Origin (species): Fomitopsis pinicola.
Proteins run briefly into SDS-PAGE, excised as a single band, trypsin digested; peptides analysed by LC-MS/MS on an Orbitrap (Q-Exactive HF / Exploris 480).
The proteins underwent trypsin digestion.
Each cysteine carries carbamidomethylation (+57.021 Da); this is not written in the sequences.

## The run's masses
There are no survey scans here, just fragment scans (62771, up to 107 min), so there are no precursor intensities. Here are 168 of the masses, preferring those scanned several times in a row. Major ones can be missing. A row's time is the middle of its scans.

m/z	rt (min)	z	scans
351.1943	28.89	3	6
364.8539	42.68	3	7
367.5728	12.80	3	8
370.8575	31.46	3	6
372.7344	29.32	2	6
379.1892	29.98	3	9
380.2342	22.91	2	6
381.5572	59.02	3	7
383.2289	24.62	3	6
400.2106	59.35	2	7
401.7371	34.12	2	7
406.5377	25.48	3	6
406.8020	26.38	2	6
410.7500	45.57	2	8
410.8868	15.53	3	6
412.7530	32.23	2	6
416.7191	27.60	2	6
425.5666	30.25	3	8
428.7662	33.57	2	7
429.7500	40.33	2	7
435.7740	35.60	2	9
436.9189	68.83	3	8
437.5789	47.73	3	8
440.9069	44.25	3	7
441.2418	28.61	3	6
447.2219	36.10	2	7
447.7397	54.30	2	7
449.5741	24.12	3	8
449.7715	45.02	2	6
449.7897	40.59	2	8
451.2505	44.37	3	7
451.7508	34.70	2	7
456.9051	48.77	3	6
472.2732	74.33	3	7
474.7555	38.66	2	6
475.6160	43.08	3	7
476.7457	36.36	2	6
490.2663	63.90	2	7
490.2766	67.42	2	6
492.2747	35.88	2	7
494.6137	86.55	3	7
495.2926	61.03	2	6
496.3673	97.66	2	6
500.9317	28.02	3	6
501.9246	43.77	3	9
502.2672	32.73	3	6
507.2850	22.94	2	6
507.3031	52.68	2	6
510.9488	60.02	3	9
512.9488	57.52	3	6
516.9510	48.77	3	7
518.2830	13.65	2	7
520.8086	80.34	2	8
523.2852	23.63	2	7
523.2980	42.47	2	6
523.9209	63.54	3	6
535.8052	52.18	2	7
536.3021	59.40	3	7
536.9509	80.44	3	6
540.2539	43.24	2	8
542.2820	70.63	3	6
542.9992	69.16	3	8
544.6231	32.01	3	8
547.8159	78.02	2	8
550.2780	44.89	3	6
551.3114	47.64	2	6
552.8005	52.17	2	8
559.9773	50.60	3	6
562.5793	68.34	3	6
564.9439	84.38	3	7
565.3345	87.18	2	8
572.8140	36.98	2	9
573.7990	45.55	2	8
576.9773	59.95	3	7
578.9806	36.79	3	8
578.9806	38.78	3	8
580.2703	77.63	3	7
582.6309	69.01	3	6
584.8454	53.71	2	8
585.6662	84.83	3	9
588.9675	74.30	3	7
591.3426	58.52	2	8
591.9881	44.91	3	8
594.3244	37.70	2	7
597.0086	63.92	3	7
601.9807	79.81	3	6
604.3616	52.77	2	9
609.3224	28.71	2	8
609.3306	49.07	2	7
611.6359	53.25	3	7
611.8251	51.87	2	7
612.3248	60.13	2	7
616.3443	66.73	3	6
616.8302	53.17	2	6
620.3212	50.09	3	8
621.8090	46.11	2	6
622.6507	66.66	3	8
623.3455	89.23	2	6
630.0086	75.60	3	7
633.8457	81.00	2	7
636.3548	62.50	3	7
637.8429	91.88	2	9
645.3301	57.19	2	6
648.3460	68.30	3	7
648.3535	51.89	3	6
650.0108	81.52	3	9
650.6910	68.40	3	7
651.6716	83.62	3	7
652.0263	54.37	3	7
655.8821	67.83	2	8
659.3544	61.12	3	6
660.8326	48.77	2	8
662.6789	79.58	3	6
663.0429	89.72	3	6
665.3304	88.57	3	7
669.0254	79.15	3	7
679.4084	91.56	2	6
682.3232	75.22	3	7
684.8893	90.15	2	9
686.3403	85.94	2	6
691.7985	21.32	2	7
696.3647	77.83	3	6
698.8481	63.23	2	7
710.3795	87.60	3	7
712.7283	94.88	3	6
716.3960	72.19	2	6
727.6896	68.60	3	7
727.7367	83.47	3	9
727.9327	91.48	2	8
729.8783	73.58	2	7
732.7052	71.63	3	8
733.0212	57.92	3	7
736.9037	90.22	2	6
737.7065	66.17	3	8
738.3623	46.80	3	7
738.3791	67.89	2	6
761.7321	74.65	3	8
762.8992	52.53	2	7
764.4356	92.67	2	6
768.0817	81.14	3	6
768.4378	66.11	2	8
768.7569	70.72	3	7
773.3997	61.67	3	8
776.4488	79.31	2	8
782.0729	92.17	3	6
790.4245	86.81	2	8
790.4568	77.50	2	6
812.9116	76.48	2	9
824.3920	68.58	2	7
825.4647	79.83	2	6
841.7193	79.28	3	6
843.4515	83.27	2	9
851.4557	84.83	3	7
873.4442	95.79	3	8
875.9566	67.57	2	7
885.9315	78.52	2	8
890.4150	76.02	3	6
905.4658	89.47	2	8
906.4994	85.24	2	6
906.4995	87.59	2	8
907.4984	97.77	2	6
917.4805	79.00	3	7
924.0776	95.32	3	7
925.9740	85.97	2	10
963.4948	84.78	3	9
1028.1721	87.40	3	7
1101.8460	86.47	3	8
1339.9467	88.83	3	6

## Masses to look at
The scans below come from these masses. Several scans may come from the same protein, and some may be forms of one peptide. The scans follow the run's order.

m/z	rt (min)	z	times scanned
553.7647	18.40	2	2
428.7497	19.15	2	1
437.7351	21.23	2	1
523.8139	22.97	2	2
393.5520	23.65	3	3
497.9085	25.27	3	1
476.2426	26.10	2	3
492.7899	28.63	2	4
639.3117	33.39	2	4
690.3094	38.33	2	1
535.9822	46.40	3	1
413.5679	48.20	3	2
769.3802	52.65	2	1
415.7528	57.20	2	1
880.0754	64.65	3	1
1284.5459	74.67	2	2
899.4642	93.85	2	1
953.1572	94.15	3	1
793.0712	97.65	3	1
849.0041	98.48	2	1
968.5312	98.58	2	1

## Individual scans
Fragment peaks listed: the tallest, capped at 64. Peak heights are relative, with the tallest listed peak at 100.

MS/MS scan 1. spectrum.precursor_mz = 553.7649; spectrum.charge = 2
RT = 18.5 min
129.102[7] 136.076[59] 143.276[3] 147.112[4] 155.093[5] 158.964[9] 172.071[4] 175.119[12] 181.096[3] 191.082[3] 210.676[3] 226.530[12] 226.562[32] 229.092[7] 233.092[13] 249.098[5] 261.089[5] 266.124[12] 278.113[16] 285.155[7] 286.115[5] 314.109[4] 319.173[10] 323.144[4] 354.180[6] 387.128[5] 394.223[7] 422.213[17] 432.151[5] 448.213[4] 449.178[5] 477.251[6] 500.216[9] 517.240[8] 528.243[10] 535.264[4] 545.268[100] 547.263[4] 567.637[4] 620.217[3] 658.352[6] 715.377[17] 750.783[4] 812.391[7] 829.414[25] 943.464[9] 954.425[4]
Interpretation: YNNGIPEGSR
Confidence in the match: 0.99
Protein: NADP-dependent oxidoreductase domain-containing protein (FOMPIDRAFT_1021762, S8G2E3, Fomitopsis schrenkii)
Matched peaks: [(136.08, "imm Y"), (172.07, "internal NG"), (175.12, "y1"), (229.09, "internal NN"), (261.09, "b2-NH3"), (278.11, "b2"), (285.16, "internal NGI"), (286.12, "internal NNG"), (319.17, "y3"), (432.15, "b4-NH3"), (448.21, "y4"), (449.18, "b4"), (528.24, "y5-NH3"), (545.27, "y5"), (658.35, "y6"), (715.38, "y7"), (812.39, "y8-NH3"), (829.41, "y8"), (943.46, "y9")]

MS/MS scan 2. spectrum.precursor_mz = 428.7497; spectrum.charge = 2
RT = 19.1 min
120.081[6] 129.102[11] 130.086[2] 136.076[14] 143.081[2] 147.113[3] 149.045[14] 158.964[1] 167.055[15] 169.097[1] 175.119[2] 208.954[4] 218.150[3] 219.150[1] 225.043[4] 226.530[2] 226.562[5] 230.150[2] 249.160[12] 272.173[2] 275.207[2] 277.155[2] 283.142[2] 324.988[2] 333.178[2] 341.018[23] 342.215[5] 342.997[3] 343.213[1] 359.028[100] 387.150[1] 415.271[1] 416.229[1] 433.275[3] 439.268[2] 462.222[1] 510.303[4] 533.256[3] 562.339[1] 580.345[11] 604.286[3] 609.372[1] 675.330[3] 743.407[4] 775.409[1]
Interpretation: LYFGTKK
Confidence in the match: 0.99
Protein: NADP-dependent oxidoreductase domain-containing protein (FOMPIDRAFT_1021762, S8G2E3, Fomitopsis schrenkii)
Matched peaks: [(120.08, "imm F"), (129.10, "y1-H2O"), (130.09, "y1-NH3"), (136.08, "imm Y"), (147.11, "y1"), (249.16, "a2"), (275.21, "y2"), (277.16, "b2"), (415.27, "y4-H2O"), (433.28, "y4"), (562.34, "y5-H2O"), (580.35, "y5"), (743.41, "y6")]
Likely co-fragmented peptide: KVNPAVAAAEDAK (3+, m/z 428.57): y2 218.15, y3 333.18, b3 342.22, b4 439.27, y4 462.22, b5 510.30, y5 533.26, b6 609.37, y7 675.33

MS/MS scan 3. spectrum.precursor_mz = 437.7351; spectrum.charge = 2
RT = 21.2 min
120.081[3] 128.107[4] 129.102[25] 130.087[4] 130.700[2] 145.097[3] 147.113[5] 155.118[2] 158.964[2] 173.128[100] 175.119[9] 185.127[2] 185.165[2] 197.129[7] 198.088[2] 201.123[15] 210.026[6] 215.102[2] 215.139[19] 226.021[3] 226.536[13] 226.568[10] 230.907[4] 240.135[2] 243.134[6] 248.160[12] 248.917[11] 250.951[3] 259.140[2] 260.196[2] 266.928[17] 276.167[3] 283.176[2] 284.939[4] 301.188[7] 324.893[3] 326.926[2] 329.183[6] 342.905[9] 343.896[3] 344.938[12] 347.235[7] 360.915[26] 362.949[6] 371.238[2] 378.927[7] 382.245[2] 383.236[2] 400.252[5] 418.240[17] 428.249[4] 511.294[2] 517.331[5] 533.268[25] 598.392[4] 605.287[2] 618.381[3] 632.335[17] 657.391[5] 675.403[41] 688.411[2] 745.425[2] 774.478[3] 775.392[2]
Interpretation: ELVDAATR
Confidence in the match: 0.99
Protein: FAD/NAD-binding domain-containing protein (FOMPIDRAFT_153448, S8E134, Fomitopsis schrenkii)
Matched peaks: [(175.12, "y1"), (215.14, "a2"), (243.13, "b2"), (259.14, "y2-NH3"), (276.17, "y2"), (418.24, "y4"), (533.27, "y5"), (632.34, "y6"), (745.43, "y7")]
Likely co-fragmented peptide: TVGTGIVTK (2+, m/z 438.26): y1 147.11, b2 201.12, y2 248.16, y5 517.33, y6 618.38, y7 675.40, y8 774.48

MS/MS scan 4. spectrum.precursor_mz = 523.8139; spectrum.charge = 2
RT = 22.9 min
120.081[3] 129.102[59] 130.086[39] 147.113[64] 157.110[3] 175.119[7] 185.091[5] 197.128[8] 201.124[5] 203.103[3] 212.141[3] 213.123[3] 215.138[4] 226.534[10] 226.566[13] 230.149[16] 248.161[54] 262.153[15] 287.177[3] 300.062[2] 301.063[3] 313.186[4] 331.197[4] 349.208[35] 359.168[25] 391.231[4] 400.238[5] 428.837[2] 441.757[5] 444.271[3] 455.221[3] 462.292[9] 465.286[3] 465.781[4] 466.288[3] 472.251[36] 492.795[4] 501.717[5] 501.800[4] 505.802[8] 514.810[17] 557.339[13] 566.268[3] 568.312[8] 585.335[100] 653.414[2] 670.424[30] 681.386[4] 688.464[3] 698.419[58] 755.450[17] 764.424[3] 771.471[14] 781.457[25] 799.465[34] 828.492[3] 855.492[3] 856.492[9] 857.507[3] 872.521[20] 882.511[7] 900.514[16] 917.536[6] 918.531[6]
Interpretation: RSDLIITTK
Confidence in the match: 0.99
Protein: NADP-dependent oxidoreductase domain-containing protein (FOMPIDRAFT_1021762, S8G2E3, Fomitopsis schrenkii)
Matched peaks: [(129.10, "y1-H2O"), (130.09, "y1-NH3"), (147.11, "y1"), (185.09, "internal TT-H2O"), (197.13, "internal IT-H2O"), (203.10, "internal TT"), (215.14, "internal IT"), (230.15, "y2-H2O"), (248.16, "y2"), (331.20, "y3-H2O"), (349.21, "y3"), (359.17, "b3"), (391.23, "b7-H2O++"), (400.24, "b7++"), (441.76, "b8-H2O++"), (455.22, "b4-NH3"), (462.29, "y4"), (472.25, "b4"), (514.81, "precursor-H2O++"), (557.34, "a5"), (568.31, "b5-NH3"), (585.34, "b5"), (670.42, "a6"), (688.46, "y6"), (698.42, "b6"), (771.47, "a7"), (781.46, "b7-H2O"), (799.47, "b7"), (872.52, "a8"), (882.51, "b8-H2O"), (900.51, "b8")]

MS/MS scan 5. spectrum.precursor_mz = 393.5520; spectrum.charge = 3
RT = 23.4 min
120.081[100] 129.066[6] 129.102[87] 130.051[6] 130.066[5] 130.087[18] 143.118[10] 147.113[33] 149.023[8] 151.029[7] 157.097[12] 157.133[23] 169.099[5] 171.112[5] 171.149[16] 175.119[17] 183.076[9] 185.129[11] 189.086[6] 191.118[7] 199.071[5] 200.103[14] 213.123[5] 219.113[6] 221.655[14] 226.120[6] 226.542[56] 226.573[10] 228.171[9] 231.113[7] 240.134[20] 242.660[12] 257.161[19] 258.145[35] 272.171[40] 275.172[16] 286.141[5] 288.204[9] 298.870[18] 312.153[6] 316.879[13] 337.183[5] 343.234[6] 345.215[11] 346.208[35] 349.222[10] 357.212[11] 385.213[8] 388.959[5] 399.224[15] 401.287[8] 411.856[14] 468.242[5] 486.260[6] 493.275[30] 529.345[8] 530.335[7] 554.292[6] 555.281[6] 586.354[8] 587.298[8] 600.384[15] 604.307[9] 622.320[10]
Interpretation: VKELSEFAQK
Confidence in the match: 0.99
Protein: NADP-dependent oxidoreductase domain-containing protein (FOMPIDRAFT_1021762, S8G2E3, Fomitopsis schrenkii)
Matched peaks: [(120.08, "imm F"), (129.10, "y1-H2O"), (130.09, "y1-NH3"), (147.11, "y1"), (228.17, "b2"), (257.16, "y2-H2O"), (258.15, "y2-NH3"), (275.17, "y2"), (346.21, "y3"), (357.21, "b3"), (493.28, "y4"), (604.31, "y5-H2O"), (622.32, "y5")]

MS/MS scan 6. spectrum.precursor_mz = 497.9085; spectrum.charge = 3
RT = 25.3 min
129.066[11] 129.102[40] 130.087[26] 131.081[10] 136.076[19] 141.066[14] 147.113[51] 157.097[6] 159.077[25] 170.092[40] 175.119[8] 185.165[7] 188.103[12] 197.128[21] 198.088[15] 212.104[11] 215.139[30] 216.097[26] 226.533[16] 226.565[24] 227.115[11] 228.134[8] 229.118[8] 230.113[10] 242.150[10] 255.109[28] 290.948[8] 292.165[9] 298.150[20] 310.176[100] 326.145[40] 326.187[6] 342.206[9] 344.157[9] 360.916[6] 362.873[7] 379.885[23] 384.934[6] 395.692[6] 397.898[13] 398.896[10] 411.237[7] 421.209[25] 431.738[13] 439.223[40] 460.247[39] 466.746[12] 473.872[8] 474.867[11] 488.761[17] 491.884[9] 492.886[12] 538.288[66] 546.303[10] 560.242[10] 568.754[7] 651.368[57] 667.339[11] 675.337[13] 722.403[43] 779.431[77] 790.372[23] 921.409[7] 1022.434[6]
Interpretation: EILNTMDEGEGRK
Confidence in the match: 0.90
Protein: NADP-dependent oxidoreductase domain-containing protein (FOMPIDRAFT_1021762, S8G2E3, Fomitopsis schrenkii)
Matched peaks: [(129.10, "y1-H2O"), (130.09, "y1-NH3"), (147.11, "y1"), (215.14, "a2"), (395.69, "y7++"), (546.30, "y5"), (560.24, "y10-NH3++"), (568.75, "y10++"), (675.34, "y6"), (790.37, "y7"), (921.41, "y8")]
Likely co-fragmented peptide: GGTGAIVEYK (2+, m/z 497.76): b3 216.10, y2 310.18, b5 344.16, y4 538.29, y5 651.37, y7 779.43

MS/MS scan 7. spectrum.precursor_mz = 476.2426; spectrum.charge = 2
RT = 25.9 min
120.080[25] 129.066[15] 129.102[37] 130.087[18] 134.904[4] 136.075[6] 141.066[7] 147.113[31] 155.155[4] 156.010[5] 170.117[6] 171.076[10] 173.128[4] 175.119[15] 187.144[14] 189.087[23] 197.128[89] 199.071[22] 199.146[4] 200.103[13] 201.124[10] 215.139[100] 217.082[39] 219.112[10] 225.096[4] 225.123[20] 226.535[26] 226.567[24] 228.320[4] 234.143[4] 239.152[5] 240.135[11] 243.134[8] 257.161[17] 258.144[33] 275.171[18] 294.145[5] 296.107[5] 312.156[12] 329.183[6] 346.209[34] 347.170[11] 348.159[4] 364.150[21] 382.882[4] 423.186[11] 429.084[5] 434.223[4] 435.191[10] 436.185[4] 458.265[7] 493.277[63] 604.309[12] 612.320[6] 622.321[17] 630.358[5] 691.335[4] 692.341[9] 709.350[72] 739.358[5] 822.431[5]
Against scan 5, the neutral mass is about 227.16 Da lighter. Recurring here: scan 5's y1, y2, y3, y4 and y5.
Interpretation: ELSEFAQK
Confidence in the match: 0.99
Protein: NADP-dependent oxidoreductase domain-containing protein (FOMPIDRAFT_1021762, S8G2E3, Fomitopsis schrenkii)
Matched peaks: [(120.08, "imm F"), (129.10, "y1-H2O"), (130.09, "y1-NH3"), (147.11, "y1"), (173.13, "internal LS-CO"), (189.09, "internal SE-CO"), (199.07, "internal SE-H2O"), (200.10, "internal AQ"), (201.12, "internal LS"), (215.14, "a2"), (217.08, "internal SE"), (219.11, "internal FA"), (225.12, "b2-H2O"), (243.13, "b2"), (257.16, "y2-H2O"), (258.14, "y2-NH3"), (275.17, "y2"), (312.16, "b3-H2O"), (329.18, "y3-NH3"), (346.21, "y3"), (347.17, "internal FAQ"), (364.15, "internal SEF"), (493.28, "y4"), (604.31, "y5-H2O"), (622.32, "y5"), (691.34, "y6-H2O"), (709.35, "y6"), (822.43, "y7")]

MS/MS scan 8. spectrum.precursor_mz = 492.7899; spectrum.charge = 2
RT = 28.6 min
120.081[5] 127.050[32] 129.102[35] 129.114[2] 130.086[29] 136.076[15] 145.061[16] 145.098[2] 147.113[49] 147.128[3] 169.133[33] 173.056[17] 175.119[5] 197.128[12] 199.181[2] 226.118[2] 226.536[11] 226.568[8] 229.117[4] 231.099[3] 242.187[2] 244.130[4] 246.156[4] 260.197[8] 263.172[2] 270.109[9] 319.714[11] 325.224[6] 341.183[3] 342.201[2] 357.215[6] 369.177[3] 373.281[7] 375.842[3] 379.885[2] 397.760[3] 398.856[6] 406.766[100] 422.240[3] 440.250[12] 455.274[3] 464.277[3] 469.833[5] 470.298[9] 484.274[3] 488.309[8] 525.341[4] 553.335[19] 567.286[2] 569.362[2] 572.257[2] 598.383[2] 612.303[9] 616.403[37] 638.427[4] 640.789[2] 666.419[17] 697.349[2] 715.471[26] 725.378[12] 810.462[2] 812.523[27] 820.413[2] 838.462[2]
Interpretation: GDPVKDIIK
Confidence in the match: 0.99
Protein: NADP-dependent oxidoreductase domain-containing protein (FOMPIDRAFT_1021762, S8G2E3, Fomitopsis schrenkii)
Matched peaks: [(129.10, "y1-H2O"), (130.09, "y1-NH3"), (145.06, "a2"), (147.11, "y1"), (169.13, "internal PV-CO"), (173.06, "b2"), (197.13, "internal PV"), (229.12, "internal DI"), (242.19, "y2-H2O"), (244.13, "internal KD"), (260.20, "y2"), (270.11, "b3"), (325.22, "internal PVK"), (341.18, "a4"), (342.20, "internal DII"), (357.22, "internal KDI"), (369.18, "b4"), (373.28, "y3"), (397.76, "y7-H2O++"), (406.77, "y7++"), (440.25, "internal DPVK"), (455.27, "y8-H2O++"), (464.28, "y8++"), (470.30, "y4-H2O"), (484.27, "precursor-NH3++"), (488.31, "y4"), (553.34, "internal PVKDI"), (612.30, "b6"), (616.40, "y5"), (666.42, "internal PVKDII"), (715.47, "y6"), (725.38, "b7"), (812.52, "y7"), (838.46, "b8")]

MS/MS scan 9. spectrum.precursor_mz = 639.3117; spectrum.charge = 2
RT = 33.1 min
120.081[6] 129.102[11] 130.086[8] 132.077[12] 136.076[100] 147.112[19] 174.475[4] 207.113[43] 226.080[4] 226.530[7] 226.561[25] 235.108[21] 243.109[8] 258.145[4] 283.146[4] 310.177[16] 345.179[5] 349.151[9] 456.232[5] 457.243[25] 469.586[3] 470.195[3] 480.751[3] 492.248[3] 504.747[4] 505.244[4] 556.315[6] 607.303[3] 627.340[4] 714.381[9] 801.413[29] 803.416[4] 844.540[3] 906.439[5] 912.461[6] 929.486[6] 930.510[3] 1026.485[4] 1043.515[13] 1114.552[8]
Interpretation: YANQSSAVFYK
Confidence in the match: 0.99
Protein: NADP-dependent oxidoreductase domain-containing protein (FOMPIDRAFT_1021762, S8G2E3, Fomitopsis schrenkii)
Matched peaks: [(120.08, "imm F"), (129.10, "y1-H2O"), (130.09, "y1-NH3"), (136.08, "imm Y"), (147.11, "y1"), (207.11, "a2"), (235.11, "b2"), (243.11, "internal NQ"), (258.15, "internal SAV"), (310.18, "y2"), (345.18, "internal SSAV"), (349.15, "b3"), (456.23, "y8-H2O++"), (457.24, "y3"), (556.32, "y4"), (714.38, "y6"), (801.41, "y7"), (1026.49, "y9-NH3"), (1043.52, "y9"), (1114.55, "y10")]

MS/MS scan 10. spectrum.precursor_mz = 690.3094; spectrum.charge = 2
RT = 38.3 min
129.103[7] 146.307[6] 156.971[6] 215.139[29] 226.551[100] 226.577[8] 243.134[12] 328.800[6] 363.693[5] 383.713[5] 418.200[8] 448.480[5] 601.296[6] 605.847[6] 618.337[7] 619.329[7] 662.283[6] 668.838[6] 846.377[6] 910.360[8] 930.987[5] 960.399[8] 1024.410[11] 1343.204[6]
Interpretation: EILNTM[+15.9949]DEGEGR
Confidence in the match: 0.90
Protein: NADP-dependent oxidoreductase domain-containing protein (FOMPIDRAFT_1021762, S8G2E3, Fomitopsis schrenkii)
Matched peaks: [(215.14, "a2"), (243.13, "b2"), (418.20, "y4"), (662.28, "y6"), (910.36, "y8"), (960.40, "y9-CH4SO"), (1024.41, "y9")]

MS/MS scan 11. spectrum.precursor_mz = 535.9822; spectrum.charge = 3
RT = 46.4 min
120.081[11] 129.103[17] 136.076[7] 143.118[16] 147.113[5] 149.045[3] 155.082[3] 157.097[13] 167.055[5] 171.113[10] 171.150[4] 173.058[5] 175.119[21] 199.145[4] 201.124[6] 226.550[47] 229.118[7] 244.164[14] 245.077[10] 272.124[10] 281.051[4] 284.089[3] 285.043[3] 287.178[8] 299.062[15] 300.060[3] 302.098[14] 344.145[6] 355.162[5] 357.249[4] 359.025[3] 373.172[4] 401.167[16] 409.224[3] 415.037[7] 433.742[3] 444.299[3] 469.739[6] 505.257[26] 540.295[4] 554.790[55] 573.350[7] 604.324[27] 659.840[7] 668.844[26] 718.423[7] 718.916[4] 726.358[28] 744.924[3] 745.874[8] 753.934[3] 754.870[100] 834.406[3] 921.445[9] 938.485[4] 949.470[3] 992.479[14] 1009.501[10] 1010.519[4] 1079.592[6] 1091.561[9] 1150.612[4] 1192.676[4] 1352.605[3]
Interpretation: VATSGRPGPVLVDLPK
Confidence in the match: 0.90
Protein: Acetolactate synthase (FOMPIDRAFT_1026064, S8DN20, Fomitopsis schrenkii)
Matched peaks: [(129.10, "y1-H2O"), (143.12, "a2"), (147.11, "y1"), (171.11, "b2"), (244.16, "y2"), (357.25, "y3"), (718.42, "y14++"), (744.92, "y15-H2O++"), (753.93, "y15++")]
Likely co-fragmented peptide: VGDEVVASYDELRR (3+, m/z 536.61): b2 157.10, y1 175.12, b3 272.12, b4 401.17, y4 573.35, y8 1009.50

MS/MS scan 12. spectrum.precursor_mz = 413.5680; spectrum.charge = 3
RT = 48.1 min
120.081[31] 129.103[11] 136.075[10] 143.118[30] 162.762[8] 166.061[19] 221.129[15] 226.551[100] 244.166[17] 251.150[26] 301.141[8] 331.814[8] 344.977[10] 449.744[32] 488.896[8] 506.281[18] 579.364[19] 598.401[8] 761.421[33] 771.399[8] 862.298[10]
Interpretation: GGIIHFEIQPK
Confidence in the match: 0.90
Protein: Acetolactate synthase (FOMPIDRAFT_1026064, S8DN20, Fomitopsis schrenkii)
Matched peaks: [(120.08, "imm F"), (129.10, "y1-H2O"), (244.17, "y2"), (449.74, "y7++"), (506.28, "y8++"), (761.42, "y6")]

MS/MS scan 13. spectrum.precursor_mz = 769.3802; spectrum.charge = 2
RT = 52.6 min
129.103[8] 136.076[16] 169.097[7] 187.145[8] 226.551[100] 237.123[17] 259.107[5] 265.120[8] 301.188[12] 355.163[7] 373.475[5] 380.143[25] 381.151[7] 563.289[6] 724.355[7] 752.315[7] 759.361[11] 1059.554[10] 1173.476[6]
Interpretation: TYDVPEQYGLAPGK
Confidence in the match: 0.90
Protein: AB hydrolase-1 domain-containing protein (FOMPIDRAFT_1163331, S8E5H1, Fomitopsis schrenkii)
Matched peaks: [(129.10, "y1-H2O"), (136.08, "imm Y"), (237.12, "a2"), (265.12, "b2"), (301.19, "y3"), (355.16, "internal PEQ"), (380.14, "b3"), (1059.55, "y10")]

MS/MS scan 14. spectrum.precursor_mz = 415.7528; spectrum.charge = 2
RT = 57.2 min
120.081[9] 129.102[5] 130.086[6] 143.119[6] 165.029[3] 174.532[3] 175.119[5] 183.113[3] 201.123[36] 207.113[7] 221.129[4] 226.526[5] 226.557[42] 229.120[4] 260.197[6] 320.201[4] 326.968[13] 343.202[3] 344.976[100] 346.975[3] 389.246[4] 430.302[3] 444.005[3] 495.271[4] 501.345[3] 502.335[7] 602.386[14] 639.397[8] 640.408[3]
Interpretation: DITAGLLK
Confidence in the match: 0.80
Other possibilities: another sequence or form (prob. 0.20)
Protein: Acetolactate synthase (FOMPIDRAFT_1026064, S8DN20, Fomitopsis schrenkii), if the peptide is right
Matched peaks: [(129.10, "y1-H2O"), (130.09, "y1-NH3"), (201.12, "a2"), (229.12, "b2"), (260.20, "y2"), (430.30, "y4"), (501.35, "y5"), (602.39, "y6")]

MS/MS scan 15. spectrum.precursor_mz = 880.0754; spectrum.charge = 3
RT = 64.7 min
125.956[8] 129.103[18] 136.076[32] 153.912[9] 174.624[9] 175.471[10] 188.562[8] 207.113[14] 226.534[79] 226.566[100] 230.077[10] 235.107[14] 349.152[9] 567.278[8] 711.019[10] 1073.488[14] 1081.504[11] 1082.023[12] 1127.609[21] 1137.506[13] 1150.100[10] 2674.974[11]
Interpretation: YANQSSAVFYKEILNTM[+15.9949]DEGEGR
Confidence in the match: 0.60
Other possibilities: another sequence or form (prob. 0.40)
Protein: NADP-dependent oxidoreductase domain-containing protein (FOMPIDRAFT_1021762, S8G2E3, Fomitopsis schrenkii), if the peptide is right
Matched peaks: [(136.08, "imm Y"), (207.11, "a2"), (235.11, "b2"), (349.15, "b3"), (1073.49, "y10-CH4SO"), (1081.50, "y19++"), (1137.51, "y10")]

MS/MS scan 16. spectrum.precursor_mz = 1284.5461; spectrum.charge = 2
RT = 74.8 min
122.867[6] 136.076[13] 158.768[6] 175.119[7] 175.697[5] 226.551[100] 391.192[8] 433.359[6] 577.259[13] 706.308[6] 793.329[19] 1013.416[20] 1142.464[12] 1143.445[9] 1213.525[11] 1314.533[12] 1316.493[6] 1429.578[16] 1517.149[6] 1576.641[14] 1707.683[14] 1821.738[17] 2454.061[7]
Interpretation: VAYENGINMFDTAEGYSEGESER
Confidence in the match: 0.99
Protein: NADP-dependent oxidoreductase domain-containing protein (FOMPIDRAFT_1021762, S8G2E3, Fomitopsis schrenkii)
Matched peaks: [(136.08, "imm Y"), (175.12, "y1"), (391.19, "y3"), (577.26, "b5"), (706.31, "y6"), (793.33, "y7"), (1013.42, "y9"), (1142.46, "y10"), (1314.53, "y12"), (1429.58, "y13"), (1576.64, "y14"), (1707.68, "y15"), (1821.74, "y16")]

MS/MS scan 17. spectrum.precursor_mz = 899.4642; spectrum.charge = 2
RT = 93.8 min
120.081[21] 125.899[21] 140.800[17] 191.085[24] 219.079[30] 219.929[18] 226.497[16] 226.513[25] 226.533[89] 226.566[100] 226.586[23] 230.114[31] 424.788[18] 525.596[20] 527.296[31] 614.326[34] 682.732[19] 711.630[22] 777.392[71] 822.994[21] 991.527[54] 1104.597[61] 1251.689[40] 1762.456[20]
Interpretation: SMVTQFLTLYSPSAPR
Confidence in the match: 0.90
Protein: FAD/NAD-binding domain-containing protein (FOMPIDRAFT_153448, S8E134, Fomitopsis schrenkii)
Matched peaks: [(120.08, "imm F"), (191.09, "a2"), (219.08, "b2"), (230.11, "internal TQ"), (527.30, "y5"), (614.33, "y6"), (777.39, "y7"), (991.53, "y9"), (1104.60, "y10"), (1251.69, "y11")]

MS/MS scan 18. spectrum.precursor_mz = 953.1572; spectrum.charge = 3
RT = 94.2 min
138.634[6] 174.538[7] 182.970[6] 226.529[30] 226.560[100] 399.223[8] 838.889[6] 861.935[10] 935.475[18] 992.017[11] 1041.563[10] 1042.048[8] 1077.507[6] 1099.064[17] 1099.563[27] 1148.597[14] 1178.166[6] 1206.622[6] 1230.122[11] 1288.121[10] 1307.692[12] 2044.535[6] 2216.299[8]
Interpretation: LGLDYVDVLFAHRPDSSVPMEEIVR
Confidence in the match: 0.90
Protein: NADP-dependent oxidoreductase domain-containing protein (FOMPIDRAFT_1021762, S8G2E3, Fomitopsis schrenkii)
Matched peaks: [(399.22, "b4"), (861.94, "y15++"), (935.48, "y16++"), (992.02, "y17++"), (1041.56, "y18++"), (1099.06, "y19++"), (1099.56, "y19++ M+1"), (1148.60, "y20++"), (1206.62, "b11"), (1230.12, "y21++")]

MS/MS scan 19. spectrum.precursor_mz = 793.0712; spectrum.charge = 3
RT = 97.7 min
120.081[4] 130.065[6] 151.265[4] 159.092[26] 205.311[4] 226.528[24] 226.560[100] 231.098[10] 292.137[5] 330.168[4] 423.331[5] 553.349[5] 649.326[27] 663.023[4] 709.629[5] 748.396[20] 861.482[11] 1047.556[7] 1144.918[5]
Interpretation: TEVTSLVQDAASGAWLVGTGGTTR
Confidence in the match: 0.90
Protein: FAD/NAD-binding domain-containing protein (FOMPIDRAFT_153448, S8E134, Fomitopsis schrenkii)
Matched peaks: [(159.09, "imm W"), (231.10, "b2"), (330.17, "b3"), (649.33, "y7"), (748.40, "y8"), (861.48, "y9"), (1047.56, "y10")]

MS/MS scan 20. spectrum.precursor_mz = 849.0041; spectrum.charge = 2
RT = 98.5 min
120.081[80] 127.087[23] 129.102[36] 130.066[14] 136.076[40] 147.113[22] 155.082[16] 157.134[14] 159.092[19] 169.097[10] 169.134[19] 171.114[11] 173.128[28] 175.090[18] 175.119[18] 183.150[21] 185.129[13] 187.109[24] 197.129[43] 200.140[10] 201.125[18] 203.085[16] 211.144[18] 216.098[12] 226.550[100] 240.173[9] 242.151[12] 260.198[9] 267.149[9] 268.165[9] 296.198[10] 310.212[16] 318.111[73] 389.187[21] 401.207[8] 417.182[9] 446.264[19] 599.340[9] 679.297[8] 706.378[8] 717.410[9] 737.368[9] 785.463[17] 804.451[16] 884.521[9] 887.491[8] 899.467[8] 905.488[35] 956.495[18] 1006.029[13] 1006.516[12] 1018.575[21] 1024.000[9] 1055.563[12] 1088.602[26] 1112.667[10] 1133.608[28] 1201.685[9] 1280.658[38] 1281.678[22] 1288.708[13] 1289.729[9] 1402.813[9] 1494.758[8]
Interpretation: VPVLSLGGWLTIGGTVK
Confidence in the match: 0.90
Protein: NADP-dependent oxidoreductase domain-containing protein (FOMPIDRAFT_1021762, S8G2E3, Fomitopsis schrenkii)
Matched peaks: [(129.10, "y1-H2O"), (147.11, "y1"), (159.09, "imm W"), (169.13, "a2"), (197.13, "b2"), (296.20, "b3"), (1088.60, "y11"), (1201.69, "y12"), (1288.71, "y13")]

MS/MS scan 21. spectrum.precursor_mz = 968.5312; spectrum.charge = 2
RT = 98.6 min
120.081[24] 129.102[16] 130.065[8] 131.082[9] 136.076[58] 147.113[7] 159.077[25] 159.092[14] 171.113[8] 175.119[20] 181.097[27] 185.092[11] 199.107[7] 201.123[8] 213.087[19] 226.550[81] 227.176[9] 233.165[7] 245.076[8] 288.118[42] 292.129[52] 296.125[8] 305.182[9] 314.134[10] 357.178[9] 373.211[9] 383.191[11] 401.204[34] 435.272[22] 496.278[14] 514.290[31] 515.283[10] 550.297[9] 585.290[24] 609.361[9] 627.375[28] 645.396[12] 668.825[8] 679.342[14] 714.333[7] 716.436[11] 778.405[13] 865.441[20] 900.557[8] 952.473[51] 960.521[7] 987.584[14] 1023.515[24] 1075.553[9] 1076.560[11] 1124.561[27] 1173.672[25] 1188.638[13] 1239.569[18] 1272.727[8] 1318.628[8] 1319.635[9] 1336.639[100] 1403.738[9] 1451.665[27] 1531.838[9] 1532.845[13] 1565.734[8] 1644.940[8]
Interpretation: YQIGTTVWSALAGGLLTGK
Confidence in the match: 0.99
Protein: NADP-dependent oxidoreductase domain-containing protein (FOMPIDRAFT_1021762, S8G2E3, Fomitopsis schrenkii)
Matched peaks: [(129.10, "y1-H2O"), (136.08, "imm Y"), (147.11, "y1"), (159.09, "imm W"), (292.13, "b2"), (305.18, "y3"), (373.21, "internal IGTT"), (627.38, "y7-H2O"), (645.40, "y7"), (716.44, "y8"), (900.56, "y10"), (987.58, "y11"), (1173.67, "y12"), (1272.73, "y13"), (1531.84, "y16"), (1532.85, "y16 M+1"), (1644.94, "y17")]

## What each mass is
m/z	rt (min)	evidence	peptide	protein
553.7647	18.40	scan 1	YNNGIPEGSR	NADP-dependent oxidoreductase domain-containing protein (S8G2E3)
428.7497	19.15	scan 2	LYFGTKK	NADP-dependent oxidoreductase domain-containing protein (S8G2E3)
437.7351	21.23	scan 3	ELVDAATR	FAD/NAD-binding domain-containing protein (S8E134)
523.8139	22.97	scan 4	RSDLIITTK	NADP-dependent oxidoreductase domain-containing protein (S8G2E3)
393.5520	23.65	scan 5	VKELSEFAQK	NADP-dependent oxidoreductase domain-containing protein (S8G2E3)
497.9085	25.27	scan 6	EILNTMDEGEGRK	NADP-dependent oxidoreductase domain-containing protein (S8G2E3)
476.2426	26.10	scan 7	ELSEFAQK	NADP-dependent oxidoreductase domain-containing protein (S8G2E3)
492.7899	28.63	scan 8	GDPVKDIIK	NADP-dependent oxidoreductase domain-containing protein (S8G2E3)
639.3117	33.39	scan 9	YANQSSAVFYK	NADP-dependent oxidoreductase domain-containing protein (S8G2E3)
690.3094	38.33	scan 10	EILNTM[+15.9949]DEGEGR	NADP-dependent oxidoreductase domain-containing protein (S8G2E3)
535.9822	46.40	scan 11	VATSGRPGPVLVDLPK	Acetolactate synthase (S8DN20)
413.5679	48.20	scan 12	GGIIHFEIQPK	Acetolactate synthase (S8DN20)
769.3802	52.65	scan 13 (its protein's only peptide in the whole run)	TYDVPEQYGLAPGK	AB hydrolase-1 domain-containing protein (S8E5H1) (rests on one peptide)
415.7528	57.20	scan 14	DITAGLLK (uncertain)	Acetolactate synthase (S8DN20), if the peptide is right
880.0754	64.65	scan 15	YANQSSAVFYKEILNTM[+15.9949]DEGEGR (uncertain)	NADP-dependent oxidoreductase domain-containing protein (S8G2E3), if the peptide is right
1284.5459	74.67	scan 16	VAYENGINMFDTAEGYSEGESER	NADP-dependent oxidoreductase domain-containing protein (S8G2E3)
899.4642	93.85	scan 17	SMVTQFLTLYSPSAPR	FAD/NAD-binding domain-containing protein (S8E134)
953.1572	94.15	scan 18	LGLDYVDVLFAHRPDSSVPMEEIVR	NADP-dependent oxidoreductase domain-containing protein (S8G2E3)
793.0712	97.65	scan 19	TEVTSLVQDAASGAWLVGTGGTTR	FAD/NAD-binding domain-containing protein (S8E134)
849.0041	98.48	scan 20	VPVLSLGGWLTIGGTVK	NADP-dependent oxidoreductase domain-containing protein (S8G2E3)
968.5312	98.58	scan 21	YQIGTTVWSALAGGLLTGK	NADP-dependent oxidoreductase domain-containing protein (S8G2E3)

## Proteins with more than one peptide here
- Scans 1, 2, 4, 5, 6, 7, 8, 9, 10, 16, 18, 20 and 21: 13 peptides of NADP-dependent oxidoreductase domain-containing protein (FOMPIDRAFT_1021762, S8G2E3, Fomitopsis schrenkii). These scans cover residues 24-72, 85-100, 124-148, 213-265 and 270-279 of its 363 residues. Scan 15 may belong here too.
- Scans 3, 17 and 19: 3 peptides of FAD/NAD-binding domain-containing protein (FOMPIDRAFT_153448, S8E134, Fomitopsis schrenkii). These scans cover residues 188-203, 240-247 and 297-320 of its 538 residues.
- Scans 11 and 12: 2 peptides of Acetolactate synthase (FOMPIDRAFT_1026064, S8DN20, Fomitopsis schrenkii). These scans cover residues 229-244 and 397-407 of its 681 residues. Scan 14 may belong here too.